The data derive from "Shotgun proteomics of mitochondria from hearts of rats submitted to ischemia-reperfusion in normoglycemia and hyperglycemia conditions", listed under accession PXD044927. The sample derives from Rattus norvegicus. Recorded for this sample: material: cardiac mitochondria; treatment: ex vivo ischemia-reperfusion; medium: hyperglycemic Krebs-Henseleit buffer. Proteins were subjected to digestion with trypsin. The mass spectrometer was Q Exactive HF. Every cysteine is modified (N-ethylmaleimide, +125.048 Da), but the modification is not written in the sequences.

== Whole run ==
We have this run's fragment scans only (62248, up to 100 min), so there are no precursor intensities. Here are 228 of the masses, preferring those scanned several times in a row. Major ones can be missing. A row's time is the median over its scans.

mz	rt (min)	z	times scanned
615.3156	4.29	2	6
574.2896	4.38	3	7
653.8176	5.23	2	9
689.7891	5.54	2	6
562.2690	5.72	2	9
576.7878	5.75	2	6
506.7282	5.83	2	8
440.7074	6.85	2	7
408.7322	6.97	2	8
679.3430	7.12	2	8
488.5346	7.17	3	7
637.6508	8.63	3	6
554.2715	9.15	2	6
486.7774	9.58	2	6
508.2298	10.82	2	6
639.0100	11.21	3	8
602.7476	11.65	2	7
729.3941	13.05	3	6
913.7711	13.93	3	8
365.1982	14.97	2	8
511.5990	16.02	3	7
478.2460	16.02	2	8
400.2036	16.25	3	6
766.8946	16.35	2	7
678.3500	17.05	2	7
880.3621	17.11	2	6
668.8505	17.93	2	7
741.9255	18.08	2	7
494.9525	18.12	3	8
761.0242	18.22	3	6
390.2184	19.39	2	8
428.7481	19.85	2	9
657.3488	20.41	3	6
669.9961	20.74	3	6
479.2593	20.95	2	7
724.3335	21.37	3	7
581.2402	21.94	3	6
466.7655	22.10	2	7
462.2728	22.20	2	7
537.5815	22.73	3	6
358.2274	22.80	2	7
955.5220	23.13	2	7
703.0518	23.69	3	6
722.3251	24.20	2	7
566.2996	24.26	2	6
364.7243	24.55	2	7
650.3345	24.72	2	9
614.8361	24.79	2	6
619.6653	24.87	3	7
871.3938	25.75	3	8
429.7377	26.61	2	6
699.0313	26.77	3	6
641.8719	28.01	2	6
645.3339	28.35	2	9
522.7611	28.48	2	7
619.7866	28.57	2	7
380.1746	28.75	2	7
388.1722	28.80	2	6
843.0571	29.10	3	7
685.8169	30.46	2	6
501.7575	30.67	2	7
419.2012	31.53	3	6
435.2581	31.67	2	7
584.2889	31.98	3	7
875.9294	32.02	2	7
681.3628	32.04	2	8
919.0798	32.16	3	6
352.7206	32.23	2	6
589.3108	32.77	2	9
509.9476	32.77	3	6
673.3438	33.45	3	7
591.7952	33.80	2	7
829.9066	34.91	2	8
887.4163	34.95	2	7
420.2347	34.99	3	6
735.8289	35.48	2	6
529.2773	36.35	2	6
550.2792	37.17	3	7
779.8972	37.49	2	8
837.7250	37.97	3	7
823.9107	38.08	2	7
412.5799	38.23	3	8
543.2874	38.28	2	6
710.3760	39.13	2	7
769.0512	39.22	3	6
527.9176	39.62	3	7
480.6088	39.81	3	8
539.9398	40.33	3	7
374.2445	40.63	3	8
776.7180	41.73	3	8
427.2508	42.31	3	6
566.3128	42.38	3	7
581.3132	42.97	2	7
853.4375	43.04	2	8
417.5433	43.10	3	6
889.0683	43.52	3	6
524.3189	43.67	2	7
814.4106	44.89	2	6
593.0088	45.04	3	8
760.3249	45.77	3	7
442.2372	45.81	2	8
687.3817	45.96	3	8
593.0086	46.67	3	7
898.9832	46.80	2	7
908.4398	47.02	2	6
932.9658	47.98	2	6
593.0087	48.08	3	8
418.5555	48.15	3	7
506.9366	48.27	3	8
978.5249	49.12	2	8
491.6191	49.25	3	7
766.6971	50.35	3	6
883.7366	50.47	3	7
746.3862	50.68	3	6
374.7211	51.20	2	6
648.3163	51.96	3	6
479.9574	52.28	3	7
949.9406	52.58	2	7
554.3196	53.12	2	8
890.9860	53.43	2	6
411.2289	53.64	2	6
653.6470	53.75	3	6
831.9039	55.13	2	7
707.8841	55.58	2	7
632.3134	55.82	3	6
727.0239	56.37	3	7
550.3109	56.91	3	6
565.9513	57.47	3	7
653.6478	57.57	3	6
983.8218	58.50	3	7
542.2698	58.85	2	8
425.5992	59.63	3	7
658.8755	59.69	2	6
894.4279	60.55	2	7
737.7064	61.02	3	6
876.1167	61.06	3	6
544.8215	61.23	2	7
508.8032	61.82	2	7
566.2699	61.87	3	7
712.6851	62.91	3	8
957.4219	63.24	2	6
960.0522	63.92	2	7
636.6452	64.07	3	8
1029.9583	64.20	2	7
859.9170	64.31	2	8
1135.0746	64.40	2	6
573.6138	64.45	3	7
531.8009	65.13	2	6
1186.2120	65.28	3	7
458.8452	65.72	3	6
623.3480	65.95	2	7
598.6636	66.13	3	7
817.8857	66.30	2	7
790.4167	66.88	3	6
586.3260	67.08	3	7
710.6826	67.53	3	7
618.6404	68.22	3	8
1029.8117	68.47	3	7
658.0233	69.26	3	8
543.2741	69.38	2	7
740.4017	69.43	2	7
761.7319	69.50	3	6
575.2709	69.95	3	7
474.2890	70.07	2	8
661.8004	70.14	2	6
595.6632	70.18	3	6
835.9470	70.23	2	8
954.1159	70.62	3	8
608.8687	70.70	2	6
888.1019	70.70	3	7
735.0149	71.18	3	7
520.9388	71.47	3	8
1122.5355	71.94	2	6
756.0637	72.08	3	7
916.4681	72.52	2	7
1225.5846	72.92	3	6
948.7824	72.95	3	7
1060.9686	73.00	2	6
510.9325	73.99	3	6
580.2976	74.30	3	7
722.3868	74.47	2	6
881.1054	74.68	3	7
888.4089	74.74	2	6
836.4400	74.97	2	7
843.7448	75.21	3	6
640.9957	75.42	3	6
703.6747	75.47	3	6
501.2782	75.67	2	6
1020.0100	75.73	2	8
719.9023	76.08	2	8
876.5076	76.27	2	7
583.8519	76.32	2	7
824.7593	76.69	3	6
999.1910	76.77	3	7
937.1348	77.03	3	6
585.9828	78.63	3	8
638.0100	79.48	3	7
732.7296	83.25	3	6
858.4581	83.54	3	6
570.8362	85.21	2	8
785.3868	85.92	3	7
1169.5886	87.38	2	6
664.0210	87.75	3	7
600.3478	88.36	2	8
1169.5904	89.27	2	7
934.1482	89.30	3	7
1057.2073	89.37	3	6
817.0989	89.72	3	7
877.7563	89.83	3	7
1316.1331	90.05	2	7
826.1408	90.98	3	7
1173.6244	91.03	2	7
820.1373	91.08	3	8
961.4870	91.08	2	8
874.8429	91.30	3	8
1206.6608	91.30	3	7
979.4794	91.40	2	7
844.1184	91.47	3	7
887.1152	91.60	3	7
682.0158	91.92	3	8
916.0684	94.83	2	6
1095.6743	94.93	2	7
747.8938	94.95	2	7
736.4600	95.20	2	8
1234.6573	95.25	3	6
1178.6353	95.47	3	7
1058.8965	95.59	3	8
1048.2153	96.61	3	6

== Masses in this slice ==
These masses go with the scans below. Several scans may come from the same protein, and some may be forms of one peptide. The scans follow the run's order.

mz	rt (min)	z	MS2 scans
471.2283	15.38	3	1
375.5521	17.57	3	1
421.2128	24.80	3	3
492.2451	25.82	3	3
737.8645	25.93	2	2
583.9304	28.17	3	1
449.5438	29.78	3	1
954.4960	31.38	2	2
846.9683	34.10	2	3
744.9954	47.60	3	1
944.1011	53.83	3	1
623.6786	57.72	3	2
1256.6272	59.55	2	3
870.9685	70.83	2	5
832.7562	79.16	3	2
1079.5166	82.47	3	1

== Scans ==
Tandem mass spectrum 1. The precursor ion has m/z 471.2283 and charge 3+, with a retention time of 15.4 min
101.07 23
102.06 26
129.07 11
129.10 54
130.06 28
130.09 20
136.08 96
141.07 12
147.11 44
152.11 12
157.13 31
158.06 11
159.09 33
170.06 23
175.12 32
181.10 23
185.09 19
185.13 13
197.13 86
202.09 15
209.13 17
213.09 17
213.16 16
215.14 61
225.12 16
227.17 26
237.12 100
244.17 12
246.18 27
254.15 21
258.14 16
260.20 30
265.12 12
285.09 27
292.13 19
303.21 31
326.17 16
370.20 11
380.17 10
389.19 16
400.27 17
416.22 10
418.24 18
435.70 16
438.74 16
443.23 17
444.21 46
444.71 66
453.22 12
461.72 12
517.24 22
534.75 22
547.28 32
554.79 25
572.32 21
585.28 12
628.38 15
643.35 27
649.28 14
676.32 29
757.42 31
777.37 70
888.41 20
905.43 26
Possible peptides:
* ELTYQTEEDRK | 0.99
Peak identities: 147.11 y_1; 303.21 y_2; 152.11 y_2 2+; 418.24 y_3; 547.28 y_4; 676.32 y_5; 777.37 y_6; 389.19 y_6 2+; 905.43 y_7; 453.22 y_7 2+; 534.75 y_8 2+; 585.28 y_9 2+; 129.10 y_1-H2O; 130.09 y_1-NH3; 888.41 y_7-NH3; 444.21 y_7-H2O 2+; 444.71 y_7-NH3 2+; 225.12 b_2-H2O; 326.17 b_3-H2O; 102.06 a_1; 215.14 a_2; 237.12 int. TY-CO; 265.12 int. TY; 292.13 int. YQ; 101.07 imm Q; 136.08 imm Y

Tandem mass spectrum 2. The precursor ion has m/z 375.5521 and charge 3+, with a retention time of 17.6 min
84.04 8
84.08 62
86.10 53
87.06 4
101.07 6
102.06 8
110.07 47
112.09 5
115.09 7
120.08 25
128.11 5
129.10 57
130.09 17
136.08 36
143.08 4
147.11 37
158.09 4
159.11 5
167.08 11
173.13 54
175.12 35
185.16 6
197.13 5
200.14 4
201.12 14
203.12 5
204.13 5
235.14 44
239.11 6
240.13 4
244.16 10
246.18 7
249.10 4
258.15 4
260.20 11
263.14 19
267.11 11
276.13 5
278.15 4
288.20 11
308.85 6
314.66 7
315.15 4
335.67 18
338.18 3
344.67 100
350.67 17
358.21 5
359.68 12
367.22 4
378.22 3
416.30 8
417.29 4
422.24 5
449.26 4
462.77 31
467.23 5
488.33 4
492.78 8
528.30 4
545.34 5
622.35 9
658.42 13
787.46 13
Possible peptides:
* SIHELEKIR | 0.99
Peak identities: 175.12 y_1; 288.20 y_2; 416.30 y_3; 545.34 y_4; 658.42 y_5; 787.46 y_6; 462.77 y_7 2+; 308.85 y_7 3+; 201.12 b_2; 338.18 b_3; 467.23 b_4; 158.09 y_1-NH3; 200.14 y_3-NH3 2+; 173.13 a_2; 84.04 imm E-H2O; 84.08 imm K-NH3; 86.10 imm L/I; 102.06 imm E; 110.07 imm H; 112.09 imm R-NH3

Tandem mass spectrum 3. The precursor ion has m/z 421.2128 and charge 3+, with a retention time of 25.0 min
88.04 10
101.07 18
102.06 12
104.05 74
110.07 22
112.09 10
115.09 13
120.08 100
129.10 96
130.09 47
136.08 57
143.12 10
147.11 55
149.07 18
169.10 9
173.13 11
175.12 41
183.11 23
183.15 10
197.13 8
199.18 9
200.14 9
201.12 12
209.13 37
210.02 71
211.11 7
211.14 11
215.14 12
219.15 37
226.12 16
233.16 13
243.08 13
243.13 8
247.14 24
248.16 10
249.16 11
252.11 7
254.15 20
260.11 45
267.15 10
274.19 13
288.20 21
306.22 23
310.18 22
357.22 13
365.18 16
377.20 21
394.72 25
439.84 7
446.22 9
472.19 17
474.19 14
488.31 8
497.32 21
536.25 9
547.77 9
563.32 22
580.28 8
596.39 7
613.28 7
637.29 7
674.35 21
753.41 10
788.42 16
Possible peptides: no confident match

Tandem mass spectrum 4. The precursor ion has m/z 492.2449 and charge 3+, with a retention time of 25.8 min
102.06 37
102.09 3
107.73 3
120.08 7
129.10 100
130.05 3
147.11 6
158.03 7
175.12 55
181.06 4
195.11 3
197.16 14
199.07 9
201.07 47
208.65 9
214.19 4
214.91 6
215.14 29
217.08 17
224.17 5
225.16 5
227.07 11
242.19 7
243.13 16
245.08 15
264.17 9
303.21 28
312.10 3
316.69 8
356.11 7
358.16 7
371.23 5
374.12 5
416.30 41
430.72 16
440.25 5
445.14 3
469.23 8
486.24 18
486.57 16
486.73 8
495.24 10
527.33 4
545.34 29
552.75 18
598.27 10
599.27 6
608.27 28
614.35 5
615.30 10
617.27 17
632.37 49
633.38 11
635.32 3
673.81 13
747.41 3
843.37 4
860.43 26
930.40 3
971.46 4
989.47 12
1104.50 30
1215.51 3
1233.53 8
Possible peptides:
* KLEDECSELKR | 0.99
Peak identities: 175.12 y_1; 303.21 y_2; 416.30 y_3; 208.65 y_3 2+; 545.34 y_4; 632.37 y_5; 316.69 y_5 2+; 860.43 y_6; 430.72 y_6 2+; 989.47 y_7; 495.24 y_7 2+; 1104.50 y_8; 552.75 y_8 2+; 1233.53 y_9; 617.27 y_9 2+; 673.81 y_10 2+; 242.19 b_2; 371.23 b_3; 615.30 b_5; 527.33 y_4-H2O; 264.17 y_4-H2O 2+; 971.46 y_7-H2O; 608.27 y_9-H2O 2+; 224.17 b_2-H2O; 225.16 b_2-NH3; 469.23 b_4-NH3; 598.27 b_5-NH3; 214.19 a_2; 486.24 precursor-H2O 3+; 486.57 precursor-NH3 3+; 199.07 int. SE-H2O; 215.14 int. LE-CO; 217.08 int. SE; 227.07 int. ED-H2O; 243.13 int. LE; 245.08 int. ED; 356.11 int. EDE-H2O; 358.16 int. LED; 374.12 int. EDE; 445.14 int. ECS; 102.06 imm E

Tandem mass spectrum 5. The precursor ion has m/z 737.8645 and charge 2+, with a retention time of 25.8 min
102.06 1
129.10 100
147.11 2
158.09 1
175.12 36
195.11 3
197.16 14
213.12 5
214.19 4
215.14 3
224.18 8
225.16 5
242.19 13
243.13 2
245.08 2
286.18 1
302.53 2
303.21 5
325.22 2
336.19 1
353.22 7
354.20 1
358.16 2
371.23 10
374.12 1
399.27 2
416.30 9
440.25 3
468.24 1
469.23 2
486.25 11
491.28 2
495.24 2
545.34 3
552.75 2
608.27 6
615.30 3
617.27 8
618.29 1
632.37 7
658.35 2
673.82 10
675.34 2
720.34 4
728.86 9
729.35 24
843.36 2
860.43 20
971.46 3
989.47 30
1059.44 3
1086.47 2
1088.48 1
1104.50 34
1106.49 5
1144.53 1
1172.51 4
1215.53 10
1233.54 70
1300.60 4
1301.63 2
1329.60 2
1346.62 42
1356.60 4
The same neutral mass as scan 4, at another charge and at about the same time. The peaks in common include that scan's y_6, y_7, y_7 2+, y_8, y_8 2+, y_9, y_9 2+ and y_10 2+.
Possible peptides:
* KLEDECSELKR | 0.99
Peak identities: 175.12 y_1; 303.21 y_2; 416.30 y_3; 545.34 y_4; 632.37 y_5; 860.43 y_6; 989.47 y_7; 495.24 y_7 2+; 1104.50 y_8; 552.75 y_8 2+; 1233.54 y_9; 617.27 y_9 2+; 1346.62 y_10; 673.82 y_10 2+; 242.19 b_2; 371.23 b_3; 486.25 b_4; 615.30 b_5; 843.36 b_6; 1059.44 b_8; 1172.51 b_9; 1300.60 b_10; 158.09 y_1-NH3; 286.18 y_2-NH3; 399.27 y_3-NH3; 971.46 y_7-H2O; 1215.53 y_9-H2O; 608.27 y_9-H2O 2+; 1329.60 y_10-NH3; 224.18 b_2-H2O; 225.16 b_2-NH3; 353.22 b_3-H2O; 354.20 b_3-NH3; 468.24 b_4-H2O; 469.23 b_4-NH3; 214.19 a_2; 728.86 precursor-H2O 2+; 729.35 precursor-NH3 2+; 215.14 int. LE-CO; 243.13 int. LE; 245.08 int. ED; 358.16 int. LED; 374.12 int. EDE; 102.06 imm E

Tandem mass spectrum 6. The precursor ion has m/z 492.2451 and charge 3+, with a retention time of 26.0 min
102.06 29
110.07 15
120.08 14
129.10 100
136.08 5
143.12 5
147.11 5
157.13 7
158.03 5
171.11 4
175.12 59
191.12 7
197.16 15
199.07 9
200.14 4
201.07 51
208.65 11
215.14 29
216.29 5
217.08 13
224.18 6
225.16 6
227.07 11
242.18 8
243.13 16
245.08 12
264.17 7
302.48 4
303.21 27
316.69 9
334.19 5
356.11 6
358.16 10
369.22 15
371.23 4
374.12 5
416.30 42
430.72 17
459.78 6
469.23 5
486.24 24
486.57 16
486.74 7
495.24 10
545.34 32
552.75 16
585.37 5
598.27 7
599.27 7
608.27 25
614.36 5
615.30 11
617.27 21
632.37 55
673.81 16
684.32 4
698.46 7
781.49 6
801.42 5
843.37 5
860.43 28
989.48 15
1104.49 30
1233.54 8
The same precursor as scan 4 and at about the same time. Recurring here: that scan's y_6 2+, y_7, y_7 2+, y_8, y_8 2+, y_9, y_9 2+ and y_10 2+.
Possible peptides:
* KLEDECSELKR | 0.99
Peak identities: 175.12 y_1; 303.21 y_2; 416.30 y_3; 208.65 y_3 2+; 545.34 y_4; 632.37 y_5; 316.69 y_5 2+; 860.43 y_6; 430.72 y_6 2+; 989.48 y_7; 495.24 y_7 2+; 1104.49 y_8; 552.75 y_8 2+; 1233.54 y_9; 617.27 y_9 2+; 673.81 y_10 2+; 242.18 b_2; 371.23 b_3; 615.30 b_5; 200.14 y_3-NH3 2+; 264.17 y_4-H2O 2+; 614.36 y_5-H2O; 608.27 y_9-H2O 2+; 224.18 b_2-H2O; 225.16 b_2-NH3; 469.23 b_4-NH3; 598.27 b_5-NH3; 486.24 precursor-H2O 3+; 486.57 precursor-NH3 3+; 199.07 int. SE-H2O; 215.14 int. LE-CO; 217.08 int. SE; 227.07 int. ED-H2O; 243.13 int. LE; 245.08 int. ED; 356.11 int. EDE-H2O; 358.16 int. LED; 374.12 int. EDE; 102.06 imm E

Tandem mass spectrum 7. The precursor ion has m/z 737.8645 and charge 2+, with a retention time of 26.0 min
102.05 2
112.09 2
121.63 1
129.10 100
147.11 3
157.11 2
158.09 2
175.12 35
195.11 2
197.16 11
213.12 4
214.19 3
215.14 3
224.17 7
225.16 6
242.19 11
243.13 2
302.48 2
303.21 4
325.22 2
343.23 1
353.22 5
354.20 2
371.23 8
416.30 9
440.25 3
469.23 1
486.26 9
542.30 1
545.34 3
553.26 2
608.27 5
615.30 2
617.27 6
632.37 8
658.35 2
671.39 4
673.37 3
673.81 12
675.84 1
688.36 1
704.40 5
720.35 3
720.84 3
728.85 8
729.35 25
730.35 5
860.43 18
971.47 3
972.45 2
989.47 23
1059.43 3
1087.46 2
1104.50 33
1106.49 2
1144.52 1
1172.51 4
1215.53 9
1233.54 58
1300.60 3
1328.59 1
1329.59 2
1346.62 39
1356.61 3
The same precursor as scan 5 and at about the same time. Recurring here: that scan's y_5, y_6, y_7, y_8, y_9, y_9 2+, y_10 and y_10 2+.
Possible peptides:
* KLEDECSELKR | 0.99
Peak identities: 175.12 y_1; 303.21 y_2; 416.30 y_3; 545.34 y_4; 632.37 y_5; 860.43 y_6; 989.47 y_7; 1104.50 y_8; 1233.54 y_9; 617.27 y_9 2+; 1346.62 y_10; 673.81 y_10 2+; 242.19 b_2; 371.23 b_3; 486.26 b_4; 615.30 b_5; 1059.43 b_8; 1172.51 b_9; 1300.60 b_10; 157.11 y_1-H2O; 158.09 y_1-NH3; 971.47 y_7-H2O; 972.45 y_7-NH3; 1087.46 y_8-NH3; 1215.53 y_9-H2O; 608.27 y_9-H2O 2+; 1329.59 y_10-NH3; 224.17 b_2-H2O; 225.16 b_2-NH3; 353.22 b_3-H2O; 354.20 b_3-NH3; 469.23 b_4-NH3; 214.19 a_2; 343.23 a_3; 1144.52 a_9; 728.85 precursor-H2O 2+; 729.35 precursor-NH3 2+; 215.14 int. LE-CO; 243.13 int. LE; 102.05 imm E; 112.09 imm R-NH3

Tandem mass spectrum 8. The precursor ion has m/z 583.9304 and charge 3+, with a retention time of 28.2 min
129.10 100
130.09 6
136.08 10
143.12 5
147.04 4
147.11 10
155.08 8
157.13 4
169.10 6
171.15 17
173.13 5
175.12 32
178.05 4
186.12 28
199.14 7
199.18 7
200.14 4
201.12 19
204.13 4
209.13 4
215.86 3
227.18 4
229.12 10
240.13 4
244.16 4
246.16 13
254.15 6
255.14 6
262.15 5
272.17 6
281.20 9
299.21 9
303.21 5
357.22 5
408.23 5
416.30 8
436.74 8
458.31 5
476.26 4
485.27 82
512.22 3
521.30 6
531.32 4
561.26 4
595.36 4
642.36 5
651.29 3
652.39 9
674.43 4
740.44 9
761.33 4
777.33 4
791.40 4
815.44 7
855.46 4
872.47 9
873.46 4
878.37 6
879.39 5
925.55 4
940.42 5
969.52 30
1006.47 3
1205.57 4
Possible peptides: unknown

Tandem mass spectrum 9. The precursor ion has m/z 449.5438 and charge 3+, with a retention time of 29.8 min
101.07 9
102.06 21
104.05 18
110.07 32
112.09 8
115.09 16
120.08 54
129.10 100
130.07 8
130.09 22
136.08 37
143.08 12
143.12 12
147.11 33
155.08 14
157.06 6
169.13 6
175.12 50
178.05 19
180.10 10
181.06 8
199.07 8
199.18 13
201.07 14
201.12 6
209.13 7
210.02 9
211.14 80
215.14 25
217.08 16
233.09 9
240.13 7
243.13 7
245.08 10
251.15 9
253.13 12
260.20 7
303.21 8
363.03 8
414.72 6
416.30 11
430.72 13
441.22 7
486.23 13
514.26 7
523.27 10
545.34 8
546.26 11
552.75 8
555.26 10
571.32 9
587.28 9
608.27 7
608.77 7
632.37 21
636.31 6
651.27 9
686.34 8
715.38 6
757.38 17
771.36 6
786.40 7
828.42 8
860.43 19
Relative to scan 4, the neutral mass is about 128.10 Da lighter. The peaks in common include that scan's y_1, y_2, y_3, y_4, y_5, y_6, y_6 2+ and y_8 2+.
Possible peptides:
* LEDECSELKR | 0.90
Peak identities: 175.12 y_1; 303.21 y_2; 416.30 y_3; 545.34 y_4; 632.37 y_5; 860.43 y_6; 430.72 y_6 2+; 552.75 y_8 2+; 243.13 b_2; 486.23 y_7-H2O 2+; 608.27 y_9-H2O 2+; 215.14 a_2; 102.06 imm E; 112.09 imm R-NH3; 608.77 y_9-H2O 2+ iso1

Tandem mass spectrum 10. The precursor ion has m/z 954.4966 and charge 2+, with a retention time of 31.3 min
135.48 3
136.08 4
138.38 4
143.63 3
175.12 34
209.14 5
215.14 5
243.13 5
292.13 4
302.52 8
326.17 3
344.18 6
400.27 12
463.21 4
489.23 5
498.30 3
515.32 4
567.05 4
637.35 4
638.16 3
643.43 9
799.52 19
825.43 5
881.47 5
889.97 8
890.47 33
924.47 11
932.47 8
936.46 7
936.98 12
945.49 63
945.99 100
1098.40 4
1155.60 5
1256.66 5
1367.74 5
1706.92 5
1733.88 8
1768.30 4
Possible peptides:
* ELTYQTEEDRKNLLR | 0.50
* ELTYQTEEDRKNILR | 0.50
Mass alone cannot separate the I and L versions.
Peak identities under the best match: 175.12 y_1; 515.32 y_4; 643.43 y_5; 799.52 y_6; 637.35 y_10 2+; 889.97 y_14 2+; 243.13 b_2; 344.18 b_3; 1733.88 b_14; 498.30 y_4-NH3; 1155.60 y_9-NH3; 1256.66 y_10-NH3; 881.47 y_14-NH3 2+; 326.17 b_3-H2O; 489.23 b_4-H2O; 215.14 a_2; 945.49 precursor-H2O 2+; 945.99 precursor-NH3 2+; 292.13 int. YQ; 136.08 imm Y

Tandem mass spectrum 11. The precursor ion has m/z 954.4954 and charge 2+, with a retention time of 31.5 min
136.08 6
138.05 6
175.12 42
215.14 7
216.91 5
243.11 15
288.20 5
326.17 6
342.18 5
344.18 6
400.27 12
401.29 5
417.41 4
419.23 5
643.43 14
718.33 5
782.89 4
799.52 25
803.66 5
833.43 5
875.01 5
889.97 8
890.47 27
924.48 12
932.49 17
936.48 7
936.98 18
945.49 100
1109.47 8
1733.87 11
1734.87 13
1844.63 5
Possible peptides:
* ELTYQTEEDRKNLLR | 0.50
* ELTYQTEEDRKNILR | 0.50
Mass alone cannot separate the I and L versions.
Peak identities under the best match: 175.12 y_1; 288.20 y_2; 401.29 y_3; 643.43 y_5; 799.52 y_6; 833.43 y_13 2+; 889.97 y_14 2+; 344.18 b_3; 1109.47 b_9; 1733.87 b_14; 326.17 b_3-H2O; 215.14 a_2; 945.49 precursor-H2O 2+; 136.08 imm Y; 1734.87 b_14 iso1

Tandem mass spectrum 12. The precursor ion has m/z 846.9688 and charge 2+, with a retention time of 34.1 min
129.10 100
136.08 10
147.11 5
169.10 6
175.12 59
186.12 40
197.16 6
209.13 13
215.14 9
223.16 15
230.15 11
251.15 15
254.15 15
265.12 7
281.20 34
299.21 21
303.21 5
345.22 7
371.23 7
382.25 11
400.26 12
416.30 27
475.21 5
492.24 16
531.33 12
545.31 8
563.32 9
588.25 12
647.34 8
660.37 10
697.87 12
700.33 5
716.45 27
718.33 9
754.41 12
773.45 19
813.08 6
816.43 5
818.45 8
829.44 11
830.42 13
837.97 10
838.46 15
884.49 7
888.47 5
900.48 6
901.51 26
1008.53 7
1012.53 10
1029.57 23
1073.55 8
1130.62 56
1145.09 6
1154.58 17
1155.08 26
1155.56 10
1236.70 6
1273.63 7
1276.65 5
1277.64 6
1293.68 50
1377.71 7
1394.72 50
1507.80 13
Possible peptides:
* GKLTYTQQLEDLKR | 0.99
Peak identities: 175.12 y_1; 303.21 y_2; 416.30 y_3; 531.33 y_4; 660.37 y_5; 773.45 y_6; 901.51 y_7; 1029.57 y_8; 1130.62 y_9; 1293.68 y_10; 647.34 y_10 2+; 1394.72 y_11; 697.87 y_11 2+; 1507.80 y_12; 754.41 y_12 2+; 818.45 y_13 2+; 186.12 b_2; 299.21 b_3; 400.26 b_4; 563.32 b_5; 1277.64 b_11; 884.49 y_7-NH3; 1012.53 y_8-NH3; 1276.65 y_10-NH3; 1377.71 y_11-NH3; 169.10 b_2-NH3; 281.20 b_3-H2O; 382.25 b_4-H2O; 545.31 b_5-H2O; 837.97 precursor-H2O 2+; 838.46 precursor-NH3 2+; 215.14 int. LT; 265.12 int. TY; 136.08 imm Y

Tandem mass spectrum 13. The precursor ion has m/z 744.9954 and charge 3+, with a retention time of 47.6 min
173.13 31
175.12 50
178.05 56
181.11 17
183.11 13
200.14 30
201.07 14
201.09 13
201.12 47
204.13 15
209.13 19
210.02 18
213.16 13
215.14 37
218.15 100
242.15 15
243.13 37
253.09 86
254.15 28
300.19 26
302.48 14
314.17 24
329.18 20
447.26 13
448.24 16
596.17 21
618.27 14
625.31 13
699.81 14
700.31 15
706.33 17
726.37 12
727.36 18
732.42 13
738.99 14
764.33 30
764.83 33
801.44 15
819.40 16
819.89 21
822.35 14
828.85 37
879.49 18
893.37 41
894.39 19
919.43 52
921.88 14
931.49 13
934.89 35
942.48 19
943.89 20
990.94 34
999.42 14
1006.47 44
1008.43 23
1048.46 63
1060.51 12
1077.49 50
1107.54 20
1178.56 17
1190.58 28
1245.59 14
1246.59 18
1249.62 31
Possible peptides:
* HDCDLLREQYEEETEAK | 0.99
Peak identities: 218.15 y_2; 448.24 y_4; 706.33 y_6; 819.40 y_13 2+; 990.94 y_15 2+; 1048.46 y_16 2+; 253.09 b_2; 596.17 b_4; 822.35 b_6; 618.27 b_9 2+; 699.81 b_10 2+; 764.33 b_11 2+; 828.85 b_12 2+; 893.37 b_13 2+; 943.89 b_14 2+; 1008.43 b_15 2+; 200.14 y_2-H2O; 201.12 y_2-NH3; 329.18 y_3-H2O; 934.89 b_14-H2O 2+; 999.42 b_15-H2O 2+; 738.99 precursor-H2O 3+; 201.09 int. EA; 700.31 b_10 2+ iso1; 764.83 b_11 2+ iso1

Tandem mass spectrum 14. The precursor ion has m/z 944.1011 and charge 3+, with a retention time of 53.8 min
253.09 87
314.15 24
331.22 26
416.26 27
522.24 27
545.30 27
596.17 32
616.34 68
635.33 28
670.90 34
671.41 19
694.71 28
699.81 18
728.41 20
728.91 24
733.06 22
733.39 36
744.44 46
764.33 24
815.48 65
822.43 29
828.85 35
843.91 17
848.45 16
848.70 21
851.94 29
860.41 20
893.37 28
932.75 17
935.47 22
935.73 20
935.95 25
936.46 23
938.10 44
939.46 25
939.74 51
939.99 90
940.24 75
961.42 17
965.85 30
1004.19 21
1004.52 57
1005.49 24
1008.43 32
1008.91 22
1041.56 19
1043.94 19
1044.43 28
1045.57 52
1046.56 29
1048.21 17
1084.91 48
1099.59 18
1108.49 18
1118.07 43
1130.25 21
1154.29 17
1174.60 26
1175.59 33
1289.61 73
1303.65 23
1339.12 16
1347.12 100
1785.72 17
Compared with scan 13, the neutral mass is about 597.32 Da heavier. The peaks in common include that scan's b_2, b_4, b_10 2+, b_11 2+, b_12 2+, b_13 2+ and b_15 2+. Shifted by that mass, divided by the ion's charge: scan 13's y_2 to 815.48 (y_7 here), y_4 to 1045.57 (y_9 here), y_6 to 1303.65 (y_11 here), y_13 2+ to 1118.07 (y_18 2+ here), y_15 2+ to 1289.61 (y_20 2+ here).
Possible peptides:
* HDCDLLREQYEEETEAKAELQR | 0.99
Peak identities: 416.26 y_3; 545.30 y_4; 616.34 y_5; 744.44 y_6; 815.48 y_7; 1045.57 y_9; 1174.60 y_10; 1303.65 y_11; 1118.07 y_18 2+; 1175.59 y_19 2+; 1289.61 y_20 2+; 1347.12 y_21 2+; 253.09 b_2; 596.17 b_4; 699.81 b_10 2+; 764.33 b_11 2+; 828.85 b_12 2+; 1785.72 b_13; 893.37 b_13 2+; 1008.43 b_15 2+; 1043.94 b_16 2+; 961.42 b_7-NH3; 938.10 precursor-H2O 3+; 1044.43 b_16 2+ iso1

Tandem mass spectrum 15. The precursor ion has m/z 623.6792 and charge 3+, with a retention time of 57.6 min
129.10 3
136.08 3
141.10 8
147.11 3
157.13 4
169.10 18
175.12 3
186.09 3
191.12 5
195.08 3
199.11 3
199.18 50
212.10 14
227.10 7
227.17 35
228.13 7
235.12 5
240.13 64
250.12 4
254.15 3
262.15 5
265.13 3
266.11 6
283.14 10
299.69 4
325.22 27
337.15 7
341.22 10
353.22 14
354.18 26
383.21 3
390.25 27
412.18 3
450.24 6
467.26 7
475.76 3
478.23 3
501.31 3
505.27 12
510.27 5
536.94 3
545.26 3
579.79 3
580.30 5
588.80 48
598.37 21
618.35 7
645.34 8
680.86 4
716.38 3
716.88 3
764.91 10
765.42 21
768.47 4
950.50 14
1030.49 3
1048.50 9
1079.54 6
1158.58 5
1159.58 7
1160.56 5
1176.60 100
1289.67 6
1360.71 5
Possible peptides:
* ILNPAAIPEGQFIDSRK | 0.99
Peak identities: 147.11 y_1; 390.25 y_3; 505.27 y_4; 618.35 y_5; 765.42 y_6; 383.21 y_6 2+; 950.50 y_8; 475.76 y_8 2+; 1079.54 y_9; 1176.60 y_10; 588.80 y_10 2+; 1289.67 y_11; 645.34 y_11 2+; 1360.71 y_12; 680.86 y_12 2+; 716.38 y_13 2+; 764.91 y_14 2+; 510.27 y_14 3+; 227.17 b_2; 341.22 b_3; 129.10 y_1-H2O; 1158.58 y_10-H2O; 1159.58 y_10-NH3; 579.79 y_10-H2O 2+; 580.30 y_10-NH3 2+; 199.18 a_2; 141.10 int. PA-CO; 169.10 int. PA; 186.09 int. GQ; 199.11 int. PE-CO; 212.10 int. NP; 227.10 int. PE; 228.13 int. LN; 240.13 int. PAA; 283.14 int. NPA; 353.22 int. PAAI; 354.18 int. NPAA; 412.18 int. PEGQ; 716.88 y_13 2+ iso1

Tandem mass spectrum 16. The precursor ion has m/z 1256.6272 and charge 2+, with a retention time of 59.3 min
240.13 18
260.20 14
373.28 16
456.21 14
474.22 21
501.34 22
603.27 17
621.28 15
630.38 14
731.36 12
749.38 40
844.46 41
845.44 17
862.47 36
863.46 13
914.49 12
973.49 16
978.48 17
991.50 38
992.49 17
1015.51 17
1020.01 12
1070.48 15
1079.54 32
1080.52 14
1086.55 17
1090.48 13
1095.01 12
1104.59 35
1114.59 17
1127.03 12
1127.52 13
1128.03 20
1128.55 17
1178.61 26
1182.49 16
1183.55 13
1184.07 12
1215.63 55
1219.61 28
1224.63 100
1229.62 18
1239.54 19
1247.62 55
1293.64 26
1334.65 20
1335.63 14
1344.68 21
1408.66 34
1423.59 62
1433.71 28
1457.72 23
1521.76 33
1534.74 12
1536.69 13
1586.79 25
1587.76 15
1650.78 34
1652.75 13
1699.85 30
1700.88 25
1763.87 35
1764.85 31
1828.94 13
Possible peptides:
* EKSEFKLELDDVTSNM(ox)EQIIK | 0.99
Peak identities: 260.20 y_2; 373.28 y_3; 501.34 y_4; 630.38 y_5; 978.48 y_8; 1079.54 y_9; 1178.61 y_10; 1293.64 y_11; 1408.66 y_12; 1521.76 y_13; 1650.78 y_14; 1763.87 y_15; 1020.01 y_17 2+; 474.22 b_4; 621.28 b_5; 749.38 b_6; 862.47 b_7; 991.50 b_8; 1104.59 b_9; 1219.61 b_10; 1334.65 b_11; 1433.71 b_12; 1534.74 b_13; 1070.48 b_18 2+; 1127.03 b_19 2+; 1183.55 b_20 2+; 914.49 y_8-CH4SO; 1586.79 y_14-CH4SO; 240.13 b_2-H2O; 456.21 b_4-H2O; 603.27 b_5-H2O; 731.36 b_6-H2O; 844.46 b_7-H2O; 845.44 b_7-NH3; 973.49 b_8-H2O; 1224.63 precursor-CH4SO 2+; 1247.62 precursor-H2O 2+

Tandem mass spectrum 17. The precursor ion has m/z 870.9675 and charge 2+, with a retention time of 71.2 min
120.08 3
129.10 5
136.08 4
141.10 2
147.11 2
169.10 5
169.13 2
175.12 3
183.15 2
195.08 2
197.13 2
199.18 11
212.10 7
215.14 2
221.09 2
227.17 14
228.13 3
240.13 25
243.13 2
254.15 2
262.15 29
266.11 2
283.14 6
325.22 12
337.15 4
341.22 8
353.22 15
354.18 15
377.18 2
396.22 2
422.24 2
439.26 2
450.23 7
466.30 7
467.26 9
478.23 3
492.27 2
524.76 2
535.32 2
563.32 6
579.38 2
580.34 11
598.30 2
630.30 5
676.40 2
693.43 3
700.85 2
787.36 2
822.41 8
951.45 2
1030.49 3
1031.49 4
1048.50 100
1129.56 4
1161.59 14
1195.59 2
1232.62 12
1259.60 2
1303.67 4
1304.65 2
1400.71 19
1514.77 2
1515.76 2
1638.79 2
Relative to scan 15, the neutral mass is about 128.10 Da lighter. The peaks in common include scan 15's b_2 and b_3. Moved by the same mass: that scan's y_3 to 262.15 (y_2 here), y_4 to 377.18 (y_3 here), y_8 to 822.41 (y_7 here), y_9 to 951.45 (y_8 here), y_10 to 1048.50 (y_9 here).
Possible peptides:
* ILNPAAIPEGQFIDSR | 0.99
Peak identities: 175.12 y_1; 262.15 y_2; 377.18 y_3; 822.41 y_7; 951.45 y_8; 1048.50 y_9; 524.76 y_9 2+; 1161.59 y_10; 1232.62 y_11; 1400.71 y_13; 700.85 y_13 2+; 227.17 b_2; 341.22 b_3; 580.34 b_6; 693.43 b_7; 1030.49 y_9-H2O; 563.32 b_6-NH3; 676.40 b_7-NH3; 199.18 a_2; 141.10 int. PA-CO; 169.10 int. PA; 212.10 int. NP; 228.13 int. LN; 240.13 int. PAA; 283.14 int. NPA; 353.22 int. PAAI; 354.18 int. NPAA; 396.22 int. LNPA; 120.08 imm F

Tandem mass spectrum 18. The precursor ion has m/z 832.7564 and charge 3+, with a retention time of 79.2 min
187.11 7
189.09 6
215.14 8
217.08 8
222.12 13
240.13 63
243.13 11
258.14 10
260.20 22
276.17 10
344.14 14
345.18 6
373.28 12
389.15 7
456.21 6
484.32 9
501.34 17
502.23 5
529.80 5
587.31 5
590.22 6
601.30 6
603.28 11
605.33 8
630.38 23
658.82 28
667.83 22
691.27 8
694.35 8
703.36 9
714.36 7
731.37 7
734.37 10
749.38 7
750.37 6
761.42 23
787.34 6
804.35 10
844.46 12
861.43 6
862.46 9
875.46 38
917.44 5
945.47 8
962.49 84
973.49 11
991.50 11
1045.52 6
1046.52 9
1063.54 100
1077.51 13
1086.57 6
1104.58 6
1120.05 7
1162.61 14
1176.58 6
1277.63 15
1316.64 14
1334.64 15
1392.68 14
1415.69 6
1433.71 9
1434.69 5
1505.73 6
Compared with scan 16, this peptide measures about 15.99 Da lighter. Shared peaks include that scan's b_8, b_9, b_11, b_12, y_2, y_3, y_4 and y_5. Moved by the same mass: scan 16's y_8 to 962.49, y_9 to 1063.54, y_10 to 1162.61, y_11 to 1277.63, y_12 to 1392.68.
Possible peptides:
* EKSEFKLELDDVTSNMEQIIK | 0.99
Peak identities: 260.20 y_2; 373.28 y_3; 501.34 y_4; 630.38 y_5; 761.42 y_6; 875.46 y_7; 962.49 y_8; 1063.54 y_9; 1162.61 y_10; 1277.63 y_11; 1392.68 y_12; 1505.73 y_13; 1120.05 y_19 2+; 258.14 b_2; 345.18 b_3; 749.38 b_6; 862.46 b_7; 991.50 b_8; 1104.58 b_9; 1334.64 b_11; 667.83 b_11 2+; 1433.71 b_12; 484.32 y_4-NH3; 945.47 y_8-NH3; 1045.52 y_9-H2O; 1046.52 y_9-NH3; 240.13 b_2-H2O; 456.21 b_4-H2O; 603.28 b_5-H2O; 731.37 b_6-H2O; 844.46 b_7-H2O; 973.49 b_8-H2O; 1086.57 b_9-H2O; 601.30 b_10-H2O 2+; 1316.64 b_11-H2O; 658.82 b_11-H2O 2+; 1415.69 b_12-H2O; 189.09 int. TS; 215.14 int. LE-CO; 217.08 int. SE; 243.13 int. LE; 276.17 int. FK; 344.14 int. LDD; 389.15 int. MEQ; 502.23 int. MEQI

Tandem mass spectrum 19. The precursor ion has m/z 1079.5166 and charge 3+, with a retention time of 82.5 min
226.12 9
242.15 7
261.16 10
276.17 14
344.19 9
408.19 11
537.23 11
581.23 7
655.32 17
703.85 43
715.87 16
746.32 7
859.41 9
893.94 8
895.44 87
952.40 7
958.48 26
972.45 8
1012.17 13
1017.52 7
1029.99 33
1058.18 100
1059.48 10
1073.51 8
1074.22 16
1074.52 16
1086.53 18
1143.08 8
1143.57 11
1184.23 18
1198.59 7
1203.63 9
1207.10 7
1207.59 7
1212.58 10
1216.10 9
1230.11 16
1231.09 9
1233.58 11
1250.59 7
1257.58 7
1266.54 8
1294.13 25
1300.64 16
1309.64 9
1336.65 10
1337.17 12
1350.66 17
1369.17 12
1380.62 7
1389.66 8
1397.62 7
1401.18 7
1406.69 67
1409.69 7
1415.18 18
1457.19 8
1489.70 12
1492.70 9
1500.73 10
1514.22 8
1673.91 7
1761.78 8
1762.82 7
Possible peptides:
* SDLSRELEEISERLEEAGGATSVQIEM(ox)NK | 0.90
Peak identities: 261.16 y_2; 408.19 y_3; 537.23 y_4; 1250.59 y_12; 1012.17 y_27 3+; 1059.48 b_9; 893.94 b_15 2+; 958.48 b_16 2+; 1086.53 b_20 2+; 1230.11 b_23 2+; 1294.13 b_24 2+; 1350.66 b_25 2+; 1415.18 b_26 2+; 344.19 y_3-CH4SO; 1233.58 y_12-NH3; 1406.69 b_26-NH3 2+; 1058.18 precursor-CH4SO 3+; 1073.51 precursor-H2O 3+

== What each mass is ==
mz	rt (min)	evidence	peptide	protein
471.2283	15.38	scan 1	ELTYQTEEDRK	Myh7 (or a close relative)
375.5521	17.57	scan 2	SIHELEKIR	Myh7
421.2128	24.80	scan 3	unknown	-
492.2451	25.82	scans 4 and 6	KLEDECSELKR	Myh7
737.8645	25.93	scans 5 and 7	KLEDECSELKR	Myh7
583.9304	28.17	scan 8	unknown	-
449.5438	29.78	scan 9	LEDECSELKR	Myh7
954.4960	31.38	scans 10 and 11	ELTYQTEEDRKNLLR (I or L uncertain)	Myh7
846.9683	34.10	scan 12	GKLTYTQQLEDLKR	Myh7
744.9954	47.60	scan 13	HDCDLLREQYEEETEAK	Myh7
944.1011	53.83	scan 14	HDCDLLREQYEEETEAKAELQR	Myh7
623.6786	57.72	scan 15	ILNPAAIPEGQFIDSRK	Myh7
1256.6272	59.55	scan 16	EKSEFKLELDDVTSNM(ox)EQIIK	Myh7
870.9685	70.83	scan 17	ILNPAAIPEGQFIDSR	Myh7
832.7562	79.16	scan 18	EKSEFKLELDDVTSNMEQIIK	Myh7
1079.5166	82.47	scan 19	SDLSRELEEISERLEEAGGATSVQIEM(ox)NK	Myh7

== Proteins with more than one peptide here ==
- Scans 1, 2, 4, 5, 6, 7, 9, 10, 11, 12, 13, 14, 15, 16, 17, 18 and 19: 12 peptides of Myosin-7 (Myh7, P02564). These scans cover residues 724-740, 942-952, 1137-1165, 1220-1240, 1304-1317, 1338-1359, 1522-1530 and 1849-1863 of its 1935 residues. 1 of the peptides could also come from a close relative.